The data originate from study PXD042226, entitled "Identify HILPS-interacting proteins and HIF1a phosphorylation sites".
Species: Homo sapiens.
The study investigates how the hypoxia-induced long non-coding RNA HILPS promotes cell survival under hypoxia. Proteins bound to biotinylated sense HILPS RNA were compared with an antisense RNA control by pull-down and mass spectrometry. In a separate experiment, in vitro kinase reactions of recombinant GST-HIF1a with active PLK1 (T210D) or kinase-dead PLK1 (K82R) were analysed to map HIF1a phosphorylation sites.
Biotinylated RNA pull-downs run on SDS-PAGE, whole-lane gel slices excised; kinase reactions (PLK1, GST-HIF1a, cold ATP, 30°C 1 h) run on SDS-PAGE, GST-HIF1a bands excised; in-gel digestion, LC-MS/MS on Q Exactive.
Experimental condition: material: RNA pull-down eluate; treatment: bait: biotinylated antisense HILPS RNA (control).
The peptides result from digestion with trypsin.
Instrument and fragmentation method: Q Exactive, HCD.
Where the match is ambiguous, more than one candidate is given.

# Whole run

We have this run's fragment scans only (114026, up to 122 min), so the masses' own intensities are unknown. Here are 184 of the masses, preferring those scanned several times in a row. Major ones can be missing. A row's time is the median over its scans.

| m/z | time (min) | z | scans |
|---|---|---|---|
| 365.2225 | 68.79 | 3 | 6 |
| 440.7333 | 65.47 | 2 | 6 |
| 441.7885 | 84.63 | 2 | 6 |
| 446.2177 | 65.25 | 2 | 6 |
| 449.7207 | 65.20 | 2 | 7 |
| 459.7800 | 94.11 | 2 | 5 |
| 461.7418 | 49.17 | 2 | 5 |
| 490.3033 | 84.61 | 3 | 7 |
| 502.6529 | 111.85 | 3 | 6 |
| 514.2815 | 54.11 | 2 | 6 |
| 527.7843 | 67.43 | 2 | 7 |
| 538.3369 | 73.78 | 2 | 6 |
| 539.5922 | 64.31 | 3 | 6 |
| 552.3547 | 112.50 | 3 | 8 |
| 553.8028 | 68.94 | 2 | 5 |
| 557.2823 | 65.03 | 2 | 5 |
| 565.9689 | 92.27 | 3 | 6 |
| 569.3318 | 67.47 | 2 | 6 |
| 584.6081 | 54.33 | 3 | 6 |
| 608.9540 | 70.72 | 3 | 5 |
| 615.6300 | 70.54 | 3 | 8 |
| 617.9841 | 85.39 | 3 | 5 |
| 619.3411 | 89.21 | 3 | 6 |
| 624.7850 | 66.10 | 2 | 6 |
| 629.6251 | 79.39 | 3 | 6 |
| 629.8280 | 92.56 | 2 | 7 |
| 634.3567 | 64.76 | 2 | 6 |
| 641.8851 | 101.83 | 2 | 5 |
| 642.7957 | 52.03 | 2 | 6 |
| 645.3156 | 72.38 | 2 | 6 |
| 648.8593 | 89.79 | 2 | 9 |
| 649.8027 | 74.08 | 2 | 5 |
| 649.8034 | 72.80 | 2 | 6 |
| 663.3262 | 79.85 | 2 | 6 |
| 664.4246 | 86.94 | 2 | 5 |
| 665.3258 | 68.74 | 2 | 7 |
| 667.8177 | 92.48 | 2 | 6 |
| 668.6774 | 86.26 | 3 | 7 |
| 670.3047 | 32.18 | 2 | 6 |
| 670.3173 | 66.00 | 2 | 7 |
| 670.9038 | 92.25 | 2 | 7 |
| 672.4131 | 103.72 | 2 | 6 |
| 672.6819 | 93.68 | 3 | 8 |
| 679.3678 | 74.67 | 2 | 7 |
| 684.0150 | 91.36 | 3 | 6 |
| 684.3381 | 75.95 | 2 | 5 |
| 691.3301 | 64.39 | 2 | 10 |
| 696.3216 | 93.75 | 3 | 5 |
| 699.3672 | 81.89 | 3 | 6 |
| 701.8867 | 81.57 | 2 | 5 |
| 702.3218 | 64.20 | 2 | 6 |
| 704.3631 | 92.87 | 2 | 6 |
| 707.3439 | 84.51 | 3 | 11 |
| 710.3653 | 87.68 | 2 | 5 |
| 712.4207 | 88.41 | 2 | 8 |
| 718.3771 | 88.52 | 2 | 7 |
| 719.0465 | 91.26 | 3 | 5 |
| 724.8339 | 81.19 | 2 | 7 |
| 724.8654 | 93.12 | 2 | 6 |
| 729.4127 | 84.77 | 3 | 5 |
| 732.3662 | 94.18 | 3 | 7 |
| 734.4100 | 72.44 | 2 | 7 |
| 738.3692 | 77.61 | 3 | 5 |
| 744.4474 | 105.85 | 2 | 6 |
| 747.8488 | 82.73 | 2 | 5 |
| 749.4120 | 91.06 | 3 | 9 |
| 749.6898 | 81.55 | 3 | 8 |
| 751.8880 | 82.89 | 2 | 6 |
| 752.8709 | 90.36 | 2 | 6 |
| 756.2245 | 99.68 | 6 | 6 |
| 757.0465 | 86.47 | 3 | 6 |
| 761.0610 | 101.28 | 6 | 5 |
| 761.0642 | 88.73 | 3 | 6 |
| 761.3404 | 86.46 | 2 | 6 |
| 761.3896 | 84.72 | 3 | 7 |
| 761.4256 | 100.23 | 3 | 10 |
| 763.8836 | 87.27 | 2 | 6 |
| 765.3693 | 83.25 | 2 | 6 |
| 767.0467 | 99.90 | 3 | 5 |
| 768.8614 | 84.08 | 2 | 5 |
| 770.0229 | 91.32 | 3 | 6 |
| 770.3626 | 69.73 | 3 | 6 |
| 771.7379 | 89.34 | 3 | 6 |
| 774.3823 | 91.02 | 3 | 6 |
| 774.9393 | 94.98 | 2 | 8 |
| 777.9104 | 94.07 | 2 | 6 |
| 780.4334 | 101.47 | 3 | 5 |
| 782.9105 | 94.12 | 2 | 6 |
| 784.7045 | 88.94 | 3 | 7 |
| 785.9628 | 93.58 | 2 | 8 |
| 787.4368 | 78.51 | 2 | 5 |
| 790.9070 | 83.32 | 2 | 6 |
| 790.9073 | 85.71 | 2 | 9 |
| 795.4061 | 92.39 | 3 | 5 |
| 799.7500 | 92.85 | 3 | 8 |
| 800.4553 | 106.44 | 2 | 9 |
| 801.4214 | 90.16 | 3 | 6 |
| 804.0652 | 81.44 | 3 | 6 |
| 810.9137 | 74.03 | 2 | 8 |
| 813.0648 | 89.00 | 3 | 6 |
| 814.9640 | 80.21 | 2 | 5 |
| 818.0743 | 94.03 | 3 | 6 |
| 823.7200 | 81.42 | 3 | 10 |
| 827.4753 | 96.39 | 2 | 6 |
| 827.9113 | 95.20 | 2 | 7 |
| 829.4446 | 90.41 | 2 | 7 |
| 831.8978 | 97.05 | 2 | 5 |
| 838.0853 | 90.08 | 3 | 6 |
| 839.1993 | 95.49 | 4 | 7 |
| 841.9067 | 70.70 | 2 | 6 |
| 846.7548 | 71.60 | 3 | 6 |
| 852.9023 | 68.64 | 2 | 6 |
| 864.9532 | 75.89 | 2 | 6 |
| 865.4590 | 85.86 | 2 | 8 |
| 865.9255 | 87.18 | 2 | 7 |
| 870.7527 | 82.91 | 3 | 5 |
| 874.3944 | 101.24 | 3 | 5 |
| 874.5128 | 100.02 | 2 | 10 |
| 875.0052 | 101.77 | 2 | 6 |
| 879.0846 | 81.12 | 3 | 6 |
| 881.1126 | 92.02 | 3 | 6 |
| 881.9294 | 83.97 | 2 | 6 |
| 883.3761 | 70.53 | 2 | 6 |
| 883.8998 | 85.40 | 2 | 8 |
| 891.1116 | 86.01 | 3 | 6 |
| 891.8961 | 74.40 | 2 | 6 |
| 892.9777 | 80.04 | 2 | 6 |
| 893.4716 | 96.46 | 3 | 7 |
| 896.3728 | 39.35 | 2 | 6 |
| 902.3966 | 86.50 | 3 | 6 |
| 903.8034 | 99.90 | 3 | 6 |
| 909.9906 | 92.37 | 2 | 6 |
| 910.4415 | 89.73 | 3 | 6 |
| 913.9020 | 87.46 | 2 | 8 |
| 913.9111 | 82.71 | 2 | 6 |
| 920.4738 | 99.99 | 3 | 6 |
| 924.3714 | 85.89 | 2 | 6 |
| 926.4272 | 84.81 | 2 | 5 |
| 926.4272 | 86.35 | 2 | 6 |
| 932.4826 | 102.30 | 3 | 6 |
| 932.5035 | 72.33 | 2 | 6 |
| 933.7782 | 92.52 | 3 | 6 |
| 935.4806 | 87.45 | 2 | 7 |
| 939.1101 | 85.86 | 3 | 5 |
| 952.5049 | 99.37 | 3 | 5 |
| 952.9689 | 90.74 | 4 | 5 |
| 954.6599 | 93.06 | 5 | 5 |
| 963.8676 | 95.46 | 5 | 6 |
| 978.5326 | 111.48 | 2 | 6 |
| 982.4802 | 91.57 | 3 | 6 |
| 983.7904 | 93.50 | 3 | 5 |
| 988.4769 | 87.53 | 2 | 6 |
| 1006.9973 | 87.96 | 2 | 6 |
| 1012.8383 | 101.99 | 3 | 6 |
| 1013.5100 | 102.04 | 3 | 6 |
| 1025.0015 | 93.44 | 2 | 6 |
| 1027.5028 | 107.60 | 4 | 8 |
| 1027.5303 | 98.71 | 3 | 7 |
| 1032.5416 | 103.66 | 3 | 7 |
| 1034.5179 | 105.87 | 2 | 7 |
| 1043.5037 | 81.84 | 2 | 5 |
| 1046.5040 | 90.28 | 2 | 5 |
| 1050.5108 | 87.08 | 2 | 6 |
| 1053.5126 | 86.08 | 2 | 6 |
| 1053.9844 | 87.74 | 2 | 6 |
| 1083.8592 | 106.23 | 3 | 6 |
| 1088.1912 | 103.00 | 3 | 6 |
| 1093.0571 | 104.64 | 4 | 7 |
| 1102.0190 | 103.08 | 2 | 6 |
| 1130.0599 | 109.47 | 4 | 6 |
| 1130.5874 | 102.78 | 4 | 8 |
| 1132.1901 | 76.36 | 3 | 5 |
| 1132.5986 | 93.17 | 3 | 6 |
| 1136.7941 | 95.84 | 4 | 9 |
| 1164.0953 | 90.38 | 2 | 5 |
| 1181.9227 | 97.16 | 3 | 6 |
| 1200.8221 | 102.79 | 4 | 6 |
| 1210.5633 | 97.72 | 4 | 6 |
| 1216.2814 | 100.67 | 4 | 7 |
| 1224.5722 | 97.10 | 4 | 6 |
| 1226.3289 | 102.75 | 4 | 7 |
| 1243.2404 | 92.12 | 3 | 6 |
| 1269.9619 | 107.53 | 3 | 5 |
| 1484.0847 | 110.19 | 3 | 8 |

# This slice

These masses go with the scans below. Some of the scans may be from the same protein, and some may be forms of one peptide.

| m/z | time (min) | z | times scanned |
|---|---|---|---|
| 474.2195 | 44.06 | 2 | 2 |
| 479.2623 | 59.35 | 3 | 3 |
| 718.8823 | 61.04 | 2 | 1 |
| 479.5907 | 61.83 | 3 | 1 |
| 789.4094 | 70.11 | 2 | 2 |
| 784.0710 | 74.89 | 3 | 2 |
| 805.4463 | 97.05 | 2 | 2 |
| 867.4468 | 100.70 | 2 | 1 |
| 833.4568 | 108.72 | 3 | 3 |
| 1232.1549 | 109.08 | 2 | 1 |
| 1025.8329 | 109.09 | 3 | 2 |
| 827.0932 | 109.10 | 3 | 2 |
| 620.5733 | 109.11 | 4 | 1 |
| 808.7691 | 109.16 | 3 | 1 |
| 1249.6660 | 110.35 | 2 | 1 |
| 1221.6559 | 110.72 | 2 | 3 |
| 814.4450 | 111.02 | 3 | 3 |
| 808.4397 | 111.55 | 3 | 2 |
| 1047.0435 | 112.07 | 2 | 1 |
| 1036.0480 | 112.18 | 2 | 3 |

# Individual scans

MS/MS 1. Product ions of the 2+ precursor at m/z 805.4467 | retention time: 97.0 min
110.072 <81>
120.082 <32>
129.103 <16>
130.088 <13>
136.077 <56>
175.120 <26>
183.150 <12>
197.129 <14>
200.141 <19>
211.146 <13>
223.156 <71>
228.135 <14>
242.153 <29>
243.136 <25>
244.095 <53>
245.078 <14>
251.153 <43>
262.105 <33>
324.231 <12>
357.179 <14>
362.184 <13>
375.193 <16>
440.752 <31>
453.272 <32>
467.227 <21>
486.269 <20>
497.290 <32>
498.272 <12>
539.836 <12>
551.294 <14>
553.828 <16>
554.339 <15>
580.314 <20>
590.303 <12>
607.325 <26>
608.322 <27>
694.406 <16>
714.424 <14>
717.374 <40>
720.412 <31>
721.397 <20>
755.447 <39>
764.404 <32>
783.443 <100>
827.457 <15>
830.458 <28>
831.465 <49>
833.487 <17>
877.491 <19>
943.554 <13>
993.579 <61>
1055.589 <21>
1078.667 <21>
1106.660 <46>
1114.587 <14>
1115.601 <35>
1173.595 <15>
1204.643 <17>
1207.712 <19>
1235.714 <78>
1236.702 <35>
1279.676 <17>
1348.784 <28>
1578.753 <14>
Fragment matches: {"262.11": "y2 +QD", "375.19": "y3 +L", "827.46": "y7", "486.27": "b4", "783.44": "b7 +PSL", "440.75": "b8²⁺ +P", "993.58": "b9 +L", "497.29": "b9²⁺", "1106.66": "b10 +L", "553.83": "b10²⁺", "1235.71": "b11 +E", "1348.78": "b12 +L", "244.10": "y2-H2O", "245.08": "y2-NH3", "357.18": "y3-H2O", "197.13": "b2-H2O", "755.45": "a7", "1078.67": "a10", "1207.71": "a11", "324.23": "LPL internal", "453.27": "PLLE internal"}
Putative peptide: TLRDPSLPLLELQD
Estimated confidence: secure

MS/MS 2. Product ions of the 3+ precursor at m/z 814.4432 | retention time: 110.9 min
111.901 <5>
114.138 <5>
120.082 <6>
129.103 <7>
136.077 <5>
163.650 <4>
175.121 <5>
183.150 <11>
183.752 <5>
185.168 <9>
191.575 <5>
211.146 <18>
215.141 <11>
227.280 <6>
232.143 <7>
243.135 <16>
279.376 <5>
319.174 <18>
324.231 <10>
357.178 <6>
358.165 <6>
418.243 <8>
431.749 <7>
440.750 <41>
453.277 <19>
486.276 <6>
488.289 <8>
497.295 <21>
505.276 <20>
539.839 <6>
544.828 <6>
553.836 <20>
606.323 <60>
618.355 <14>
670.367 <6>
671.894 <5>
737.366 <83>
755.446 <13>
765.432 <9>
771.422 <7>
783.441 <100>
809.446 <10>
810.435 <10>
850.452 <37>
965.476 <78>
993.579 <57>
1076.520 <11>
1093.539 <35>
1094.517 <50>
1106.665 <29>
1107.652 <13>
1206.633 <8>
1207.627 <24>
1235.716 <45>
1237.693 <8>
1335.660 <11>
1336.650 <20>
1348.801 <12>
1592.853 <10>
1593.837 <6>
Against scan 1, the neutral mass is about 831.43 Da heavier. Shared peaks include that scan's b7, b8²⁺, b9, b9²⁺, b10, b10²⁺, b11 and b12. Shifted by that mass: that scan's y2 to 1093.54 (y10 here), y3 to 1206.63 (y11 here).
Fragment matches: {"175.12": "y1 +R", "232.14": "y2 +G", "319.17": "y3 +S", "418.24": "y4 +V", "505.28": "y5 +S", "606.32": "y6 +T", "737.37": "y7 +M", "850.45": "y8 +I", "965.48": "y9 +D", "1093.54": "y10 +Q", "1206.63": "y11 +L", "1335.66": "y12 +E", "215.14": "b2 +TL", "486.28": "b4 +RD", "670.37": "b6 +PS", "783.44": "b7 +L", "440.75": "b8²⁺ +P", "993.58": "b9 +L", "497.30": "b9²⁺", "1106.67": "b10 +L", "553.84": "b10²⁺", "1235.72": "b11 +E", "618.36": "b11²⁺", "1348.80": "b12 +L", "1076.52": "y10-NH3", "765.43": "b7-H2O", "431.75": "b8-H2O²⁺", "488.29": "b9-H2O²⁺", "544.83": "b10-H2O²⁺", "755.45": "a7", "183.15": "LP-CO internal", "211.15": "LP internal", "243.14": "LE internal", "324.23": "LPL internal", "357.18": "LQD internal", "453.28": "PLLE internal"}
Putative peptide: TLRDPSLPLLELQDIMTSVSGR
Estimated confidence: secure

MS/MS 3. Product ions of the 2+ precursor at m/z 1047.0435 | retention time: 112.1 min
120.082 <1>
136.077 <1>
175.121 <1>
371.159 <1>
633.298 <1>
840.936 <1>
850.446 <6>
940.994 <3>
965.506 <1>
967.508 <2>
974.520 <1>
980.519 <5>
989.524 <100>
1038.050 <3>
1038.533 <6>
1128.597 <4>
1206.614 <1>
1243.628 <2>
Fragment matches: {"175.12": "y1 +R", "850.45": "y8", "1206.61": "y11 +LQD", "840.94": "y15²⁺", "940.99": "y17²⁺ +SL", "989.52": "y18²⁺ +P", "1128.60": "b10", "1243.63": "b11 +D", "980.52": "y18-H2O²⁺", "1038.53": "precursor-NH3²⁺"}
Putative peptide: DPSLPLLELQDIMTSVSGR with a sodium ion in place of a proton (+21.982 Da); the site is not settled
Estimated confidence: uncertain

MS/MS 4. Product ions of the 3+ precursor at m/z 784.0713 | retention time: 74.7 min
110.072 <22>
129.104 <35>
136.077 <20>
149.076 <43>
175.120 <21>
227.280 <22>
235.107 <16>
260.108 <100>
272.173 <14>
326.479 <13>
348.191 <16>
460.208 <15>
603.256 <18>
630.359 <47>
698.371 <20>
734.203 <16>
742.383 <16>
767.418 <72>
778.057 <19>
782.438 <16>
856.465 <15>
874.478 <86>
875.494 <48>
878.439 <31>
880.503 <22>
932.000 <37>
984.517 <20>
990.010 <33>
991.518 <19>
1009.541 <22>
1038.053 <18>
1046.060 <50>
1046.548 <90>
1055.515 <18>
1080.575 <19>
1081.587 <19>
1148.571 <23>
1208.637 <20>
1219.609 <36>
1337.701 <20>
Fragment matches: {"175.12": "y1 +R", "272.17": "y2 +P", "630.36": "y6", "767.42": "y7 +H", "880.50": "y8 +L", "1009.54": "y9 +E", "1080.58": "y10 +A", "1208.64": "y11 +Q", "782.44": "y14²⁺ +KVQ", "874.48": "y16²⁺ +PS", "932.00": "y17²⁺ +N[+0.9840]", "1046.06": "y19²⁺ +LD", "260.11": "b2 +MQ", "603.26": "b5 +LDN[+0.9840]", "778.06": "precursor-H2O³⁺", "110.07": "imm H", "1081.59": "y10+i"}
Putative peptide: MQLDN[+0.9840]PSKVQQAELHTGSLPR
Estimated confidence: secure

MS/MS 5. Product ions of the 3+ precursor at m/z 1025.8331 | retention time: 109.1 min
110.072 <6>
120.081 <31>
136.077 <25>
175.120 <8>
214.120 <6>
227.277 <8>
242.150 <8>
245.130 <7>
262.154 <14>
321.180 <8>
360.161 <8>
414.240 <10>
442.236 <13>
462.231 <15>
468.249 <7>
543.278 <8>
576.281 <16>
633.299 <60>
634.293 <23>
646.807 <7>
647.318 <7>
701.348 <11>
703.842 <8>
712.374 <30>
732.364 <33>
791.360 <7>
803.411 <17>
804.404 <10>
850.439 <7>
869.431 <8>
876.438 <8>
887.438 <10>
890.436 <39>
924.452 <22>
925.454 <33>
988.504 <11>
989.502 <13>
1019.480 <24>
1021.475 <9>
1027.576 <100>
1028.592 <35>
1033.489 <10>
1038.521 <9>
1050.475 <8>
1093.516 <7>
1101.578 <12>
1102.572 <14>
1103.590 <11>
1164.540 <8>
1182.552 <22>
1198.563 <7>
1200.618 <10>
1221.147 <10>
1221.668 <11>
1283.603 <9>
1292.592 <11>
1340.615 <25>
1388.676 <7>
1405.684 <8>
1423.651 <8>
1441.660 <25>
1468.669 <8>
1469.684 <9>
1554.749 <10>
Fragment matches: {"321.18": "y3 +SSK", "468.25": "y4 +F", "712.37": "y6 +PF", "924.45": "y8 +PD", "988.50": "b8", "1101.58": "b9 +L", "1182.55": "b20²⁺", "110.07": "imm H", "120.08": "imm F", "136.08": "imm Y", "989.50": "b8+i", "1102.57": "b9+i"}
Putative peptide: VFHYVLDNLVNVMNGYC[+57.0215]LPDPFFSSK
Estimated confidence: probable

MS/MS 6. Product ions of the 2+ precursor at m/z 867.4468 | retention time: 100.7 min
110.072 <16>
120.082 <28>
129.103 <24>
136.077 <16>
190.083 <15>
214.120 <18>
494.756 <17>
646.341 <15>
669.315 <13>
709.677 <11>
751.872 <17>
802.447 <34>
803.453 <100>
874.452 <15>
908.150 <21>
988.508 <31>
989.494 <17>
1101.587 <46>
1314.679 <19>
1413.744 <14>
Fragment matches: {"190.08": "y2 +NG", "646.34": "b5", "874.45": "b7 +LD", "988.51": "b8 +N", "494.76": "b8²⁺", "1101.59": "b9 +L", "1314.68": "b11 +VN", "1413.74": "b12 +V", "214.12": "VN internal", "110.07": "imm H", "120.08": "imm F", "136.08": "imm Y"}
Putative peptide: VFHYVLDNLVNVMNG
Estimated confidence: secure

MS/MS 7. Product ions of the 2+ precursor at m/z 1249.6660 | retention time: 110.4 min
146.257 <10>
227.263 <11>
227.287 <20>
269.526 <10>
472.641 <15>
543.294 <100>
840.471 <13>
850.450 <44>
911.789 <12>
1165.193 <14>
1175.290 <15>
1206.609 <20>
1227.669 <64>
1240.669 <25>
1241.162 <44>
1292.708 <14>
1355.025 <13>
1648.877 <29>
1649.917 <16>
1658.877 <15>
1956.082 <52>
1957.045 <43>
Fragment matches: {"850.45": "y8", "1206.61": "y11 +LQD", "1658.88": "y15", "1956.08": "y18 +PSL", "543.29": "b4", "840.47": "b7 +PSL", "1292.71": "b11", "1648.88": "b14 +LQD", "1240.67": "precursor-H2O²⁺", "1241.16": "precursor-NH3²⁺"}
Putative peptide: [+57.0215]-TLRDPSLPLLELQDIMTSVSGR
Estimated confidence: outside chance

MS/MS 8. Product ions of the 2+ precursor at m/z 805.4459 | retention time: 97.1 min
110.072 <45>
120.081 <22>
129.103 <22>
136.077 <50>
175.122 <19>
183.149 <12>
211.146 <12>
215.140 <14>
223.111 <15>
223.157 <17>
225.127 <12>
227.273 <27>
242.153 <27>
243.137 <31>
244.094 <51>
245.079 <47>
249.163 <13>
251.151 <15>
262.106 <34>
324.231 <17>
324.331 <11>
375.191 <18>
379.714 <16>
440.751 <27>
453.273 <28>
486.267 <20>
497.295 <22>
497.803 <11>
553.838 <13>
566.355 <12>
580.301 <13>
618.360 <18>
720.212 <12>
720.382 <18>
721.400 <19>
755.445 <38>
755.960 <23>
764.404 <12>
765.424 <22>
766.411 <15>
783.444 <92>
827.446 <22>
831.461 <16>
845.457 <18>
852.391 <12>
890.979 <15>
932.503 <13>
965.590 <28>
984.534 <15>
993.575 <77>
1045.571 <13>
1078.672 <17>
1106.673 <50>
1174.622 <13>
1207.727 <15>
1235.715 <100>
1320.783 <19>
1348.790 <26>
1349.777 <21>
Same precursor as scan 1 and at about the same time. Shared peaks include that scan's b9²⁺, b10, b10²⁺, b11, b12, y2, y3 and y7.
Fragment matches: {"262.11": "y2 +QD", "375.19": "y3 +L", "827.45": "y7", "215.14": "b2 +TL", "486.27": "b4 +RD", "783.44": "b7 +PSL", "440.75": "b8²⁺ +P", "993.58": "b9 +L", "497.30": "b9²⁺", "1106.67": "b10 +L", "553.84": "b10²⁺", "1235.72": "b11 +E", "618.36": "b11²⁺", "1348.79": "b12 +L", "244.09": "y2-H2O", "245.08": "y2-NH3", "765.42": "b7-H2O", "766.41": "b7-NH3", "755.45": "a7", "965.59": "a9", "1078.67": "a10", "183.15": "LP-CO internal", "211.15": "LP internal", "225.13": "LE-H2O internal", "242.15": "LQ internal", "243.14": "LE internal", "324.23": "LPL internal", "453.27": "PLLE internal"}
Putative peptide: TLRDPSLPLLELQD
Estimated confidence: secure

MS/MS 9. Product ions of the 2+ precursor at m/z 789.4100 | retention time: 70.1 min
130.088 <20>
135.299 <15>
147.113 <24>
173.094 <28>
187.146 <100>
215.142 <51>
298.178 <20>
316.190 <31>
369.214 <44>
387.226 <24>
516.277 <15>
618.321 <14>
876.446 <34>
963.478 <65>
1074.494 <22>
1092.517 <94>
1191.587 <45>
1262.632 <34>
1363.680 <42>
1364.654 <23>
Fragment matches: {"147.11": "y1 +K", "876.45": "y7", "963.48": "y8 +S", "1092.52": "y9 +E", "1191.59": "y10 +V", "1262.63": "y11 +A", "1363.68": "y12 +T", "215.14": "b2 +TL", "316.19": "b3 +T", "387.23": "b4 +A", "130.09": "y1-NH3", "1074.49": "y9-H2O", "298.18": "b3-H2O", "369.21": "b4-H2O", "187.15": "a2", "173.09": "TA internal"}
Putative peptide: TLTAVESGC[+57.0215]IHYVK
Estimated confidence: secure

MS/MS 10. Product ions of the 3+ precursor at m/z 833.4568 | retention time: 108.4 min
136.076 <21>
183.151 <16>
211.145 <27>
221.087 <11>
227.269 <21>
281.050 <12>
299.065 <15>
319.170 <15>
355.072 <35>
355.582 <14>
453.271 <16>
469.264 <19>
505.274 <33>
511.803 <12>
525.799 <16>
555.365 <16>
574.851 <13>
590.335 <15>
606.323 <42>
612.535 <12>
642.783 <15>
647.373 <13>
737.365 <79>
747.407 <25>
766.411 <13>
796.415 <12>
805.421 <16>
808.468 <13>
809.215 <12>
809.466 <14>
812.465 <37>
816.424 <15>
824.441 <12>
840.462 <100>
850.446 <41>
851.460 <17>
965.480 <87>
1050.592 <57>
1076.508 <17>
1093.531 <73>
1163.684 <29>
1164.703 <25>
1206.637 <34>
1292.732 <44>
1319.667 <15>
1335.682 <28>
Fragment matches: {"319.17": "y3 +SGR", "505.27": "y5 +SV", "606.32": "y6 +T", "737.37": "y7 +M", "850.45": "y8 +I", "965.48": "y9 +D", "1093.53": "y10 +Q", "1206.64": "y11 +L", "1335.68": "y12 +E", "840.46": "b7", "469.26": "b8²⁺ +P", "1050.59": "b9 +L", "525.80": "b9²⁺", "1163.68": "b10 +L", "1292.73": "b11 +E", "1076.51": "y10-NH3", "816.42": "b14-NH3²⁺", "812.47": "a7", "183.15": "LP-CO internal", "211.15": "LP internal", "453.27": "PLLE internal"}
Putative peptide: TLRD[+57.0215]PSLPLLELQDIMTSVSGR
Estimated confidence: outside chance
Close rivals: [+57.0215]-TLRDPSLPLLELQDIMTSVSGR, outside chance
Too few site-determining ions to place the modification firmly.

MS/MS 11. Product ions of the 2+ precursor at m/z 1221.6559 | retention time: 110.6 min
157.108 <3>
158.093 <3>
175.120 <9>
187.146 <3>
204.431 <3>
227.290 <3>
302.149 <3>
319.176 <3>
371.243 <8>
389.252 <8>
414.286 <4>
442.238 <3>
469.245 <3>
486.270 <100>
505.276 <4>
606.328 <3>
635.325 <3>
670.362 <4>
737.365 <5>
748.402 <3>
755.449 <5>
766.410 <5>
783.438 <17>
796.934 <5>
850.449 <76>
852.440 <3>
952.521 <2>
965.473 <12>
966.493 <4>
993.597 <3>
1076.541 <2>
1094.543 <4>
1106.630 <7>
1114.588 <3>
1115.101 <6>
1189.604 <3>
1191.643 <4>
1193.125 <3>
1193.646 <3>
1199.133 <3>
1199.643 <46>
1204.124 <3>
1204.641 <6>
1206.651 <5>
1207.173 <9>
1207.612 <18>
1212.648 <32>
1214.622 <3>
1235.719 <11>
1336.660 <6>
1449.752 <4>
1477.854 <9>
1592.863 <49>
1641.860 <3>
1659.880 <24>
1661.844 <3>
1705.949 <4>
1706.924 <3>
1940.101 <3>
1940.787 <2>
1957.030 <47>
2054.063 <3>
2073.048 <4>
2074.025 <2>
Against scan 2, this peptide measures about 0.99 Da heavier. Recurring here: that scan's b11, y1, y3, y5, y6, y7, y8 and y9. Shifted by that mass: that scan's y10 to 1094.54, y11 to 1207.61, y12 to 1336.66.
Fragment matches: {"175.12": "y1 +R", "319.18": "y3 +SG", "505.28": "y5 +SV", "606.33": "y6 +T", "737.37": "y7 +M", "850.45": "y8 +I", "965.47": "y9 +D", "1094.54": "y10 +Q[+0.9840]", "1207.61": "y11 +L", "1336.66": "y12 +E", "1449.75": "y13 +L", "1659.88": "y15 +PL", "1957.03": "y18 +PSL", "1114.59": "y20²⁺ +RD", "371.24": "b3 +TLR", "486.27": "b4 +D", "670.36": "b6 +PS", "783.44": "b7 +L", "993.60": "b9 +PL", "1235.72": "b11 +LE", "1477.85": "b13 +LQ[+0.9840]", "1592.86": "b14 +D", "796.93": "b14²⁺", "1705.95": "b15 +I", "157.11": "y1-H2O", "158.09": "y1-NH3", "302.15": "y3-NH3", "1189.60": "y11-H2O", "1641.86": "y15-H2O", "2054.06": "y19-H2O", "469.25": "b4-NH3", "766.41": "b7-NH3", "187.15": "a2", "755.45": "a7", "1212.65": "precursor-H2O²⁺"}
Putative peptide: TLRDPSLPLLELQ[+0.9840]DIMTSVSGR
Estimated confidence: secure

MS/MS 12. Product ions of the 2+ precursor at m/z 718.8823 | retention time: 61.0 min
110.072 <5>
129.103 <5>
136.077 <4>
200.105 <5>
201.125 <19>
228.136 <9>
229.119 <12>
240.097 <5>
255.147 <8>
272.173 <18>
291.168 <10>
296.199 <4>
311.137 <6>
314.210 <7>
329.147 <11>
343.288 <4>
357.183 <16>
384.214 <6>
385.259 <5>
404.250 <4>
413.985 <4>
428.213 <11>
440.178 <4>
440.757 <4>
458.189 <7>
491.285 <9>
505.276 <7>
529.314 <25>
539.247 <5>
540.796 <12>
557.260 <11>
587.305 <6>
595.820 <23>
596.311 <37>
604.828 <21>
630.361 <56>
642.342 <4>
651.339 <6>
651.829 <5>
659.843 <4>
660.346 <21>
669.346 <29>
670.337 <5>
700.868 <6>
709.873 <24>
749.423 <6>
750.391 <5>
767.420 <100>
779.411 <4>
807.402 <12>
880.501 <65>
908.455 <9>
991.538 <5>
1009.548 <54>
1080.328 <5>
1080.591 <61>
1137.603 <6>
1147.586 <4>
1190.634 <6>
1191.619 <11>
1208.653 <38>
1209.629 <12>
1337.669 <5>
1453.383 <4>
Against scan 4, this peptide measures about 913.44 Da lighter. The peaks in common include that scan's y2, y6, y7, y8, y9, y10 and y11.
Fragment matches: {"272.17": "y2 +PR", "385.26": "y3 +L", "529.31": "y5 +GS", "630.36": "y6 +T", "767.42": "y7 +H", "384.21": "y7²⁺", "880.50": "y8 +L", "440.76": "y8²⁺", "1009.55": "y9 +E", "505.28": "y9²⁺", "1080.59": "y10 +A", "540.80": "y10²⁺", "1208.65": "y11 +Q", "604.83": "y11²⁺", "1337.67": "y12 +Q[+0.9840]", "669.35": "y12²⁺", "229.12": "b2 +VQ[+0.9840]", "357.18": "b3 +Q", "428.21": "b4 +A", "557.26": "b5 +E", "670.34": "b6 +L", "807.40": "b7 +H", "908.46": "b8 +T", "255.15": "y2-NH3", "749.42": "y7-H2O", "750.39": "y7-NH3", "991.54": "y9-H2O", "1190.63": "y11-H2O", "1191.62": "y11-NH3", "595.82": "y11-H2O²⁺", "596.31": "y11-NH3²⁺", "660.35": "y12-H2O²⁺", "539.25": "b5-H2O", "1147.59": "b11-H2O", "201.13": "a2", "779.41": "a7", "709.87": "precursor-H2O²⁺", "200.11": "QA internal", "329.15": "Q[+0.9840]QA internal", "458.19": "Q[+0.9840]QAE internal", "110.07": "imm H"}
Putative peptide: VQ[+0.9840]QAELHTGSLPR
Estimated confidence: secure

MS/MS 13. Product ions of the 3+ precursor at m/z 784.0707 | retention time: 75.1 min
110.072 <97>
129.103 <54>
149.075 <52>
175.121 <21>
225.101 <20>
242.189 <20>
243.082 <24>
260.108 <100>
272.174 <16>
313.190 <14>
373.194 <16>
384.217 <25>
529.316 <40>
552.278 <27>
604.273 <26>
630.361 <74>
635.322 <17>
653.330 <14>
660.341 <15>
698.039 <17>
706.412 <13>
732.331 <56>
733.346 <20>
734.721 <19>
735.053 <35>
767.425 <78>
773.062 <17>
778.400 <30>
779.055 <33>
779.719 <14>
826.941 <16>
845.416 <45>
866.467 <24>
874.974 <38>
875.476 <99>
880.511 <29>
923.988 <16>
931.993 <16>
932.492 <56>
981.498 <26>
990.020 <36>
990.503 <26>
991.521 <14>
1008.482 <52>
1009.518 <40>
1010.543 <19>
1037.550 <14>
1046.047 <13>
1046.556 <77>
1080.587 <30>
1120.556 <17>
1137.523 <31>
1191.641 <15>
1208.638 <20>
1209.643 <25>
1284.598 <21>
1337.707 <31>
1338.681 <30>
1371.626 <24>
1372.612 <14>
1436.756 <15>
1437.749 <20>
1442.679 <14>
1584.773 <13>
Fragment matches: {"175.12": "y1 +R", "272.17": "y2 +P", "529.32": "y5 +GSL", "630.36": "y6 +T", "767.43": "y7 +H", "384.22": "y7²⁺", "880.51": "y8 +L", "1080.59": "y10 +AE", "1209.64": "y11 +Q[+0.9840]", "1337.71": "y12 +Q", "1436.76": "y13 +V", "874.97": "y16²⁺ +PSK", "931.99": "y17²⁺ +N", "1046.05": "y19²⁺ +LD", "260.11": "b2 +MQ", "373.19": "b3 +L", "991.52": "y9-H2O", "1191.64": "y11-H2O", "660.34": "y12-H2O²⁺", "866.47": "y16-NH3²⁺", "1037.55": "y19-NH3²⁺", "243.08": "b2-NH3", "778.40": "precursor-NH3³⁺", "313.19": "PSK internal", "110.07": "imm H", "1437.75": "y13+i"}
Putative peptide: MQLDNPSKVQQ[+0.9840]AELHTGSLPR
Estimated confidence: uncertain
Close rivals: MQLDNPSKVQ[+0.9840]QAELHTGSLPR, uncertain
Too few site-determining ions to place the modification firmly.

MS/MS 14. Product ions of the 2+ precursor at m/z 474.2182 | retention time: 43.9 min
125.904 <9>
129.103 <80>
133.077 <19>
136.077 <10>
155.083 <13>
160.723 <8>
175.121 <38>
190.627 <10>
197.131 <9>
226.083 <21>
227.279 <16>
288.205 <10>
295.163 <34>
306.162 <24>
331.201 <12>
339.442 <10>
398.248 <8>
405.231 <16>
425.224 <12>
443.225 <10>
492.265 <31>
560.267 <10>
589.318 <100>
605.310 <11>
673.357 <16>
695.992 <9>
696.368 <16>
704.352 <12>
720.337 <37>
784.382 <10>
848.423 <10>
Fragment matches: {"175.12": "y1 +R", "306.16": "y2 +M", "405.23": "y3 +V", "492.27": "y4 +S", "589.32": "y5 +P", "295.16": "y5²⁺", "704.35": "y6 +D", "226.08": "b2-H2O"}
Putative peptide: ENDPSVMR
Estimated confidence: secure

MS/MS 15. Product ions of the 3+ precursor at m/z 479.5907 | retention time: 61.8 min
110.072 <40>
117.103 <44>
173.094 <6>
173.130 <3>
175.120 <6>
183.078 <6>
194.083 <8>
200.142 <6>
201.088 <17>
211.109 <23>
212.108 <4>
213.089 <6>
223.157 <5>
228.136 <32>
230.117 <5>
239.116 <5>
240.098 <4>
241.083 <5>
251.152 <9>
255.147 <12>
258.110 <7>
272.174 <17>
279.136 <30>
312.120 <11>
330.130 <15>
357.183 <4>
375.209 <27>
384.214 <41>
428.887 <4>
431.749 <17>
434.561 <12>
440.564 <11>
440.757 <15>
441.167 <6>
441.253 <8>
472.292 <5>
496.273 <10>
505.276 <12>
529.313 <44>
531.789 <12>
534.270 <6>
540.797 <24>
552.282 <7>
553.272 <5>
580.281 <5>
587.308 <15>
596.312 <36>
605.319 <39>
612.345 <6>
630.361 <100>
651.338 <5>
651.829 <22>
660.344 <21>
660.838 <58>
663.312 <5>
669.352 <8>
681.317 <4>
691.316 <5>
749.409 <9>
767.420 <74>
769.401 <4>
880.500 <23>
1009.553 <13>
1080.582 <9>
Same neutral mass as scan 12, at another charge. A modification may sit on another residue here, which would move the fragments between the two sites. The peaks in common include scan 12's y7²⁺, y8, y8²⁺, y9, y9²⁺, y10, y10²⁺ and y12²⁺.
Fragment matches: {"175.12": "y1 +R", "272.17": "y2 +P", "472.29": "y4 +SL", "529.31": "y5 +G", "630.36": "y6 +T", "767.42": "y7 +H", "384.21": "y7²⁺", "880.50": "y8 +L", "440.76": "y8²⁺", "1009.55": "y9 +E", "505.28": "y9²⁺", "1080.58": "y10 +A", "540.80": "y10²⁺", "605.32": "y11²⁺ +Q[+0.9840]", "669.35": "y12²⁺ +Q", "228.14": "b2 +VQ", "357.18": "b3 +Q[+0.9840]", "255.15": "y2-NH3", "612.35": "y6-H2O", "749.41": "y7-H2O", "375.21": "y7-H2O²⁺", "431.75": "y8-H2O²⁺", "496.27": "y9-H2O²⁺", "531.79": "y10-H2O²⁺", "596.31": "y11-H2O²⁺", "660.34": "y12-H2O²⁺", "660.84": "y12-NH3²⁺", "211.11": "b2-NH3", "200.14": "a2", "173.09": "Q[+0.9840]A-CO internal", "201.09": "Q[+0.9840]A internal", "223.16": "LH-CO internal", "230.12": "QQ[+0.9840]-CO internal", "239.12": "HT internal", "251.15": "LH internal", "258.11": "QQ[+0.9840] internal", "312.12": "Q[+0.9840]AE-H2O internal", "330.13": "Q[+0.9840]AE internal", "110.07": "imm H"}
Putative peptide: VQQ[+0.9840]AELHTGSLPR
Estimated confidence: secure

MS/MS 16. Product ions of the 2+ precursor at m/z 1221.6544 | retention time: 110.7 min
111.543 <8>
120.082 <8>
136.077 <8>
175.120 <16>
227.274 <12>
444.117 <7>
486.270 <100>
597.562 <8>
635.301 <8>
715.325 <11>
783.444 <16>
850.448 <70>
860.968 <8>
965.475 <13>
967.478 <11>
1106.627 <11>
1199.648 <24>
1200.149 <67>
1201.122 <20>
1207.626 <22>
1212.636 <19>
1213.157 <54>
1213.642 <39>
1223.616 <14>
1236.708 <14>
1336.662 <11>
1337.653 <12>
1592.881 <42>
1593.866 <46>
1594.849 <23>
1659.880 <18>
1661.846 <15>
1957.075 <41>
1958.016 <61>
The same precursor as scan 11 and at about the same time. Shared peaks include that scan's b7, b14, y1, y8, y9, y11, y12 and y15.
Fragment matches: {"175.12": "y1 +R", "850.45": "y8", "965.48": "y9 +D", "1207.63": "y11 +LQ[+0.9840]", "1336.66": "y12 +E", "1659.88": "y15 +PLL", "1957.08": "y18 +PSL", "486.27": "b4", "783.44": "b7 +PSL", "1592.88": "b14", "1212.64": "precursor-H2O²⁺", "1213.16": "precursor-NH3²⁺"}
Putative peptide: TLRDPSLPLLELQ[+0.9840]DIMTSVSGR
Estimated confidence: probable

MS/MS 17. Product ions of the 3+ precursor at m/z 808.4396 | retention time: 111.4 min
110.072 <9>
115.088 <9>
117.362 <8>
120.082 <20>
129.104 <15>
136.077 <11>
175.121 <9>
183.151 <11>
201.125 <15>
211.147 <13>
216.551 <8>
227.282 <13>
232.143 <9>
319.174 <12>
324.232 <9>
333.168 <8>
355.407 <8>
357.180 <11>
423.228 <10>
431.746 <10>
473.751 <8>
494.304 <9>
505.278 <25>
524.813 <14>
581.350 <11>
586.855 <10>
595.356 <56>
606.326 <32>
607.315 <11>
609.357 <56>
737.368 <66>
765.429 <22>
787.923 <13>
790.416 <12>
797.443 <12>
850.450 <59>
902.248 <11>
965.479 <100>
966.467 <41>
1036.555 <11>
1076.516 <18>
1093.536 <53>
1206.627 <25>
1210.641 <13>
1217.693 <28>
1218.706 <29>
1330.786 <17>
Compared with scan 2, the neutral mass is about 18.01 Da lighter. Shared peaks include that scan's y3, y5, y6, y7, y8, y9, y10 and y11. Moved by the same mass, divided by the ion's charge: that scan's b7 to 765.43, b8²⁺ to 431.75, b11 to 1217.69, b11²⁺ to 609.36, b12 to 1330.79.
Fragment matches: {"175.12": "y1 +R", "232.14": "y2 +G", "319.17": "y3 +S", "505.28": "y5 +SV", "606.33": "y6 +T", "737.37": "y7 +M", "850.45": "y8 +I", "965.48": "y9 +D", "1093.54": "y10 +Q", "1206.63": "y11 +L", "765.43": "b7", "431.75": "b8²⁺ +P", "1217.69": "b11 +LLE", "609.36": "b11²⁺", "1330.79": "b12 +L", "1076.52": "y10-NH3", "423.23": "b8-NH3²⁺", "183.15": "LP-CO internal", "201.13": "SL internal", "211.15": "LP internal", "324.23": "LPL internal", "357.18": "LQD internal", "1218.71": "b11+i"}
Putative peptide: TLRD[-18.0106]PSLPLLELQDIMTSVSGR
Estimated confidence: uncertain
Close rivals: T[-18.0106]LRDPSLPLLELQDIMTSVSGR, outside chance; TLRDPS[-18.0106]LPLLELQDIMTSVSGR, outside chance
Too few site-determining ions to place the modification firmly.

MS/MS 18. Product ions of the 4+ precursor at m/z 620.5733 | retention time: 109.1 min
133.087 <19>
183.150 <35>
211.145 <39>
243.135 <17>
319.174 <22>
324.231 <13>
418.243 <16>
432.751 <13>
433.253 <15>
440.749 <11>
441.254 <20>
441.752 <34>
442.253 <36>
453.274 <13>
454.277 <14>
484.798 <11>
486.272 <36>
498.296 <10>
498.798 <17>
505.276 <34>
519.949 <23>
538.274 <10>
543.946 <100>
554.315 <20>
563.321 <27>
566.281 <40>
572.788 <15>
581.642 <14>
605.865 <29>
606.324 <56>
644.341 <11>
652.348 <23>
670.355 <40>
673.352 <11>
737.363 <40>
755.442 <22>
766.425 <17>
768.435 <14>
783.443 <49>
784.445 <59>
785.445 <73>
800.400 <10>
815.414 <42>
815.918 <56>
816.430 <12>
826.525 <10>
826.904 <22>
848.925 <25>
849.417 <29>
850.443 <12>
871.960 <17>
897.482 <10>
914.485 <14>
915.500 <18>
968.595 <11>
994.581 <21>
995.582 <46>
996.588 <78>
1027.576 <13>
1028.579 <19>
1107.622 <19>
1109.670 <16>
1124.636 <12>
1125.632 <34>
Fragment matches: {"319.17": "y3 +SGR", "418.24": "y4 +V", "505.28": "y5 +S", "606.32": "y6 +T", "737.36": "y7 +M", "850.44": "y8 +I", "800.40": "y14²⁺", "848.93": "y15²⁺ +P", "486.27": "b4", "670.36": "b6 +PS", "783.44": "b7 +L", "440.75": "b8²⁺ +P", "815.41": "b14²⁺", "871.96": "b15²⁺ +I", "652.35": "b6-H2O", "766.43": "b7-NH3", "755.44": "a7", "324.23": "LPL internal", "453.27": "PLLE internal", "815.92": "b14²⁺+i"}
Putative peptide: TLRDPSLPLLELQDIMTSVSGR with a potassium ion in place of a proton (+37.956 Da); the site is not settled
Estimated confidence: uncertain

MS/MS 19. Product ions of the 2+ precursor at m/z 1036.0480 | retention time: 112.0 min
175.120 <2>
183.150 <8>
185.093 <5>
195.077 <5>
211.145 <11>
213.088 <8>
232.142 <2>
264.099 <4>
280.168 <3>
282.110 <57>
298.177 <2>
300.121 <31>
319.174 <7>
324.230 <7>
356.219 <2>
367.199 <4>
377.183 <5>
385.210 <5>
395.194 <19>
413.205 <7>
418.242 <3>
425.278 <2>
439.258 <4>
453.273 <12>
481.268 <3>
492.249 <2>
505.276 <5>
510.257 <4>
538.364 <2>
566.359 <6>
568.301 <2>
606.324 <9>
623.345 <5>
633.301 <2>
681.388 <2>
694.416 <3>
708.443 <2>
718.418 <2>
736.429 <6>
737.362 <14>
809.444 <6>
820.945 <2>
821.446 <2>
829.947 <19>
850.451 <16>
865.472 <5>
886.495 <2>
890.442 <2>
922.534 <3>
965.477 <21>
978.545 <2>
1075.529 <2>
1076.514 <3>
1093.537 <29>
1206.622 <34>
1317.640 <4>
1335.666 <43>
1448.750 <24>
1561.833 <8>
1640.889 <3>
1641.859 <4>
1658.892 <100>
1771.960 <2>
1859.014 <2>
Against scan 2, the neutral mass is about 370.23 Da lighter. The peaks in common include scan 2's y5, y6, y7, y8, y9, y10, y11 and y12. Moved by the same mass: that scan's b7 to 413.21 (b4 here), b9 to 623.35 (b6 here), b10 to 736.43 (b7 here), b11 to 865.47 (b8 here).
Fragment matches: {"175.12": "y1 +R", "232.14": "y2 +G", "319.17": "y3 +S", "418.24": "y4 +V", "505.28": "y5 +S", "606.32": "y6 +T", "737.36": "y7 +M", "850.45": "y8 +I", "965.48": "y9 +D", "1093.54": "y10 +Q", "1206.62": "y11 +L", "1335.67": "y12 +E", "1448.75": "y13 +L", "1561.83": "y14 +L", "1658.89": "y15 +P", "829.95": "y15²⁺", "1771.96": "y16 +L", "886.50": "y16²⁺", "1859.01": "y17 +S", "213.09": "b2 +DP", "300.12": "b3 +S", "413.21": "b4 +L", "510.26": "b5 +P", "623.35": "b6 +L", "736.43": "b7 +L", "865.47": "b8 +E", "1075.53": "y10-H2O", "1076.51": "y10-NH3", "1640.89": "y15-H2O", "1641.86": "y15-NH3", "820.95": "y15-H2O²⁺", "195.08": "b2-H2O", "282.11": "b3-H2O", "395.19": "b4-H2O", "492.25": "b5-H2O", "718.42": "b7-H2O", "185.09": "a2", "385.21": "a4", "183.15": "LP-CO internal", "211.15": "LP internal", "280.17": "PSL-H2O internal", "298.18": "PSL internal", "324.23": "LPL internal", "356.22": "LLE internal", "453.27": "PLLE internal", "566.36": "PLLEL internal", "694.42": "PLLELQ internal", "821.45": "y15-H2O²⁺+i"}
Putative peptide: DPSLPLLELQDIMTSVSGR
Estimated confidence: secure

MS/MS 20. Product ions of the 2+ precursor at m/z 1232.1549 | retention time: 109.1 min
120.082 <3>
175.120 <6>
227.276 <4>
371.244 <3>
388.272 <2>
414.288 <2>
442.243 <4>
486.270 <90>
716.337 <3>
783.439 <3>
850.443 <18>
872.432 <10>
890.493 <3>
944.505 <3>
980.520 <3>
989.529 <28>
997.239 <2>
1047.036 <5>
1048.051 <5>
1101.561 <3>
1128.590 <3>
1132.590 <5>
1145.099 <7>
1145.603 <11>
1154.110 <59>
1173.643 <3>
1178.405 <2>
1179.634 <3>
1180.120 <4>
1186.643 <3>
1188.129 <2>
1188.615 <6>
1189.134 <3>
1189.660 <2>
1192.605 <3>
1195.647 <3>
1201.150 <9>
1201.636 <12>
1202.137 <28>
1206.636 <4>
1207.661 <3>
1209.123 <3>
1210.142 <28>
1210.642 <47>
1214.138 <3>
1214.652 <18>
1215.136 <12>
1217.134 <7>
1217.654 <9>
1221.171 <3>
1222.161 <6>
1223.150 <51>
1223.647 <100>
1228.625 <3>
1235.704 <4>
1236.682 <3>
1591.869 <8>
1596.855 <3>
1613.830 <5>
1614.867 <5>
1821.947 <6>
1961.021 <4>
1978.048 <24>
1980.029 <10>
Fragment matches: {"175.12": "y1 +R", "850.44": "y8", "1978.05": "y18", "989.53": "y18²⁺", "1047.04": "y19²⁺ +D", "371.24": "b3 +TLR", "486.27": "b4 +D", "783.44": "b7 +PSL", "1235.70": "b11", "1145.10": "b21²⁺", "1961.02": "y18-NH3", "980.52": "y18-H2O²⁺", "1223.15": "precursor-H2O²⁺", "1223.65": "precursor-NH3²⁺", "1145.60": "b21²⁺+i"}
Putative peptide: TLRDPSLPLLELQDIMTSVSGR and a sodium ion in place of a proton (+21.982 Da), position not fixed by the fragments
Estimated confidence: uncertain

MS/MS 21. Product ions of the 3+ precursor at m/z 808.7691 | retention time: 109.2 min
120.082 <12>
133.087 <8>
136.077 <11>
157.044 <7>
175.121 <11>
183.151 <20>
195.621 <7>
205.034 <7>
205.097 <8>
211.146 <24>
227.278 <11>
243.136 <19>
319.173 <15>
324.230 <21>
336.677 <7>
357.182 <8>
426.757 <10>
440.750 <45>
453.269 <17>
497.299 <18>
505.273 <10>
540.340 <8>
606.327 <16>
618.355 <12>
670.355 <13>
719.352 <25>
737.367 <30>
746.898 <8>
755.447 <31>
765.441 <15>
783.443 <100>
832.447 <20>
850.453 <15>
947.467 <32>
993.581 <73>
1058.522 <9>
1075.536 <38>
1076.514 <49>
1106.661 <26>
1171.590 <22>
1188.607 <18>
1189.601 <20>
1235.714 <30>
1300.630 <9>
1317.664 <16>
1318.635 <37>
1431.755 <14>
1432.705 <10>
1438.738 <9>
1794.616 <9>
Against scan 2, the neutral mass is about 17.02 Da lighter. Recurring here: that scan's b11, b11²⁺, y1, y3, y5, y6, y7 and y8. Shifted by that mass: scan 2's y10 to 1076.51, y11 to 1189.60, y12 to 1318.64.
Fragment matches: {"175.12": "y1 +R", "319.17": "y3 +SG", "505.27": "y5 +SV", "606.33": "y6 +T", "737.37": "y7 +M", "850.45": "y8 +I", "1076.51": "y10 +Q[-17.0265]D", "1189.60": "y11 +L", "1318.64": "y12 +E", "1431.76": "y13 +L", "670.36": "b6", "783.44": "b7 +L", "440.75": "b8²⁺ +P", "993.58": "b9 +L", "497.30": "b9²⁺", "1106.66": "b10 +L", "1235.71": "b11 +E", "618.36": "b11²⁺", "719.35": "y7-H2O", "832.45": "y8-H2O", "947.47": "y9-H2O", "1058.52": "y10-H2O", "1171.59": "y11-H2O", "1300.63": "y12-H2O", "765.44": "b7-H2O", "755.45": "a7", "183.15": "LP-CO internal", "211.15": "LP internal", "243.14": "LE internal", "324.23": "LPL internal"}
Putative peptide: TLRDPSLPLLELQ[-17.0265]DIMTSVSGR
Estimated confidence: favoured

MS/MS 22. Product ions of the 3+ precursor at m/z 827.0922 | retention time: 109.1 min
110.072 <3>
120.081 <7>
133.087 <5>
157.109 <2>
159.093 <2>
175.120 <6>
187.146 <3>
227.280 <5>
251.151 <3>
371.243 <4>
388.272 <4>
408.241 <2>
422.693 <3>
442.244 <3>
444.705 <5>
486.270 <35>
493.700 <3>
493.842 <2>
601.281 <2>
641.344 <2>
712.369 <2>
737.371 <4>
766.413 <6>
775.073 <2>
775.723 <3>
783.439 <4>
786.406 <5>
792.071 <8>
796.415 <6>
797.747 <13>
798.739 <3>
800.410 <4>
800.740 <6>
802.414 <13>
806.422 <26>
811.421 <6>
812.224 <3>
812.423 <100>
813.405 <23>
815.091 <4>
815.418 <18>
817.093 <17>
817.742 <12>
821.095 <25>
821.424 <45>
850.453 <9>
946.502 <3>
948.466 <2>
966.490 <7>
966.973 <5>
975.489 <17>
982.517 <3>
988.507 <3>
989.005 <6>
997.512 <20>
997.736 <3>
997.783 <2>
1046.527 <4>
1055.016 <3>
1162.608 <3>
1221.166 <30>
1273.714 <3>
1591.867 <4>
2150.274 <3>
Fragment matches: {"175.12": "y1 +R", "737.37": "y7", "850.45": "y8 +I", "997.51": "y18²⁺", "1055.02": "y19²⁺ +D", "371.24": "b3 +TLR", "486.27": "b4 +D", "783.44": "b7 +PSL", "815.42": "b14²⁺", "157.11": "y1-H2O", "988.51": "y18-H2O²⁺", "989.01": "y18-NH3²⁺", "766.41": "b7-NH3", "806.42": "b14-H2O²⁺", "187.15": "a2", "821.10": "precursor-H2O³⁺", "821.42": "precursor-NH3³⁺"}
Putative peptide: TLRDPSLPLLELQDIMTSVSGR, carrying a calcium ion in place of two protons (+37.947 Da) at an undetermined site
Estimated confidence: uncertain

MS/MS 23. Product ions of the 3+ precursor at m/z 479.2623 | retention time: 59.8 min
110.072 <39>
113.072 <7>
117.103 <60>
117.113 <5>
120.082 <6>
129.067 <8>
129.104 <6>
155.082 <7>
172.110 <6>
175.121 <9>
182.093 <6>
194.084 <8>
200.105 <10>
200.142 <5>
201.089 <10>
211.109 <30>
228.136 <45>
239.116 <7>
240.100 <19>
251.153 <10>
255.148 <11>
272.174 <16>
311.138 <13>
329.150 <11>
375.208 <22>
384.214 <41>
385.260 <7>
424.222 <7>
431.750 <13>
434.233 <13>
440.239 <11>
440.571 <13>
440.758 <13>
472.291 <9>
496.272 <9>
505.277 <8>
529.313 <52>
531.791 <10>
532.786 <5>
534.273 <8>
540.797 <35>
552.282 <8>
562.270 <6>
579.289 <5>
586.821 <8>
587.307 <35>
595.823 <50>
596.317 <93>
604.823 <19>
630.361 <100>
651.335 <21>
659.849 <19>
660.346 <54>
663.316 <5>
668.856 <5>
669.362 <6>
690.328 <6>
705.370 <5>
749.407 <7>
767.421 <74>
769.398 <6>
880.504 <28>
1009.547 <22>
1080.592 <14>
Compared with scan 12, this peptide measures about 0.98 Da lighter. Recurring here: scan 12's y7²⁺, y8, y8²⁺, y9, y9²⁺, y10, y10²⁺ and y11²⁺. Moved by the same mass, divided by the ion's charge: that scan's b2 to 228.14, b6 to 669.36, y12²⁺ to 668.86.
Fragment matches: {"175.12": "y1 +R", "272.17": "y2 +P", "385.26": "y3 +L", "472.29": "y4 +S", "529.31": "y5 +G", "630.36": "y6 +T", "767.42": "y7 +H", "384.21": "y7²⁺", "880.50": "y8 +L", "440.76": "y8²⁺", "1009.55": "y9 +E", "505.28": "y9²⁺", "1080.59": "y10 +A", "540.80": "y10²⁺", "604.82": "y11²⁺ +Q", "668.86": "y12²⁺ +Q", "228.14": "b2 +VQ", "669.36": "b6", "255.15": "y2-NH3", "749.41": "y7-H2O", "375.21": "y7-H2O²⁺", "431.75": "y8-H2O²⁺", "496.27": "y9-H2O²⁺", "531.79": "y10-H2O²⁺", "595.82": "y11-H2O²⁺", "596.32": "y11-NH3²⁺", "659.85": "y12-H2O²⁺", "660.35": "y12-NH3²⁺", "211.11": "b2-NH3", "200.14": "a2", "172.11": "QA-CO internal", "200.11": "QA internal", "201.09": "AE internal", "239.12": "HT internal", "251.15": "LH internal", "311.14": "QAE-H2O internal", "329.15": "QAE internal", "110.07": "imm H"}
Putative peptide: VQQAELHTGSLPR
Estimated confidence: secure

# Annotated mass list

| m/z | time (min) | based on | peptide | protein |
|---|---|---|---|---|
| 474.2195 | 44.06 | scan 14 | ENDPSVMR | ACACA |
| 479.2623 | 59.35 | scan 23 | VQQAELHTGSLPR | ACACA |
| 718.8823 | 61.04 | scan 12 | VQ[+0.9840]QAELHTGSLPR | ACACA |
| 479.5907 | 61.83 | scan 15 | VQQ[+0.9840]AELHTGSLPR | ACACA |
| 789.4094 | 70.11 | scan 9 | TLTAVESGC[+57.0215]IHYVK | ACACA |
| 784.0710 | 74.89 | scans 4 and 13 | MQLDN[+0.9840]PSKVQQAELHTGSLPR | ACACA |
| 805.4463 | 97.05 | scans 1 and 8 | TLRDPSLPLLELQD | ACACA |
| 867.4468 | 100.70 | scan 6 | VFHYVLDNLVNVMNG | ACACA |
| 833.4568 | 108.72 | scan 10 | TLRD[+57.0215]PSLPLLELQDIMTSVSGR (only a guess) | ACACA, if the peptide is right |
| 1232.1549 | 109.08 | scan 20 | TLRDPSLPLLELQDIMTSVSGR plus a sodium ion in place of a proton (+21.982 Da), site not determined (only a guess) | ACACA, if the peptide is right |
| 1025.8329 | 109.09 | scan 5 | VFHYVLDNLVNVMNGYC[+57.0215]LPDPFFSSK | ACACA |
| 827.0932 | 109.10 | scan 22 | TLRDPSLPLLELQDIMTSVSGR with a calcium ion in place of two protons (+37.947 Da); the site is not settled (only a guess) | ACACA, if the peptide is right |
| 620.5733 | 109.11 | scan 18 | TLRDPSLPLLELQDIMTSVSGR with a potassium ion in place of a proton (+37.956 Da); the site is not settled (only a guess) | ACACA, if the peptide is right |
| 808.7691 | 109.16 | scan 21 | TLRDPSLPLLELQ[-17.0265]DIMTSVSGR (uncertain) | ACACA, if the peptide is right |
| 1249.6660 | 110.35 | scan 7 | [+57.0215]-TLRDPSLPLLELQDIMTSVSGR (only a guess) | ACACA, if the peptide is right |
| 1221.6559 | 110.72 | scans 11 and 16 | TLRDPSLPLLELQ[+0.9840]DIMTSVSGR | ACACA |
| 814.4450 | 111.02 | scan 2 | TLRDPSLPLLELQDIMTSVSGR | ACACA |
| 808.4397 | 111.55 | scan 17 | TLRD[-18.0106]PSLPLLELQDIMTSVSGR (site uncertain) | ACACA |
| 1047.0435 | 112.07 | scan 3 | DPSLPLLELQDIMTSVSGR, carrying a sodium ion in place of a proton (+21.982 Da) at an undetermined site (only a guess) | ACACA, if the peptide is right |
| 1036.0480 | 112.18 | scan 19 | DPSLPLLELQDIMTSVSGR | ACACA |

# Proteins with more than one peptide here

- Scans 1, 2, 4, 5, 6, 8, 9, 11, 12, 13, 14, 15, 16, 17, 19 and 23: 9 peptides of Acetyl-CoA carboxylase 1 (ACACA, Q13085). These scans cover residues 748-755, 790-803, 818-838, 852-877 and 888-909 of its 2346 residues. Scans 3, 7, 10, 18, 20, 21 and 22 may belong here too.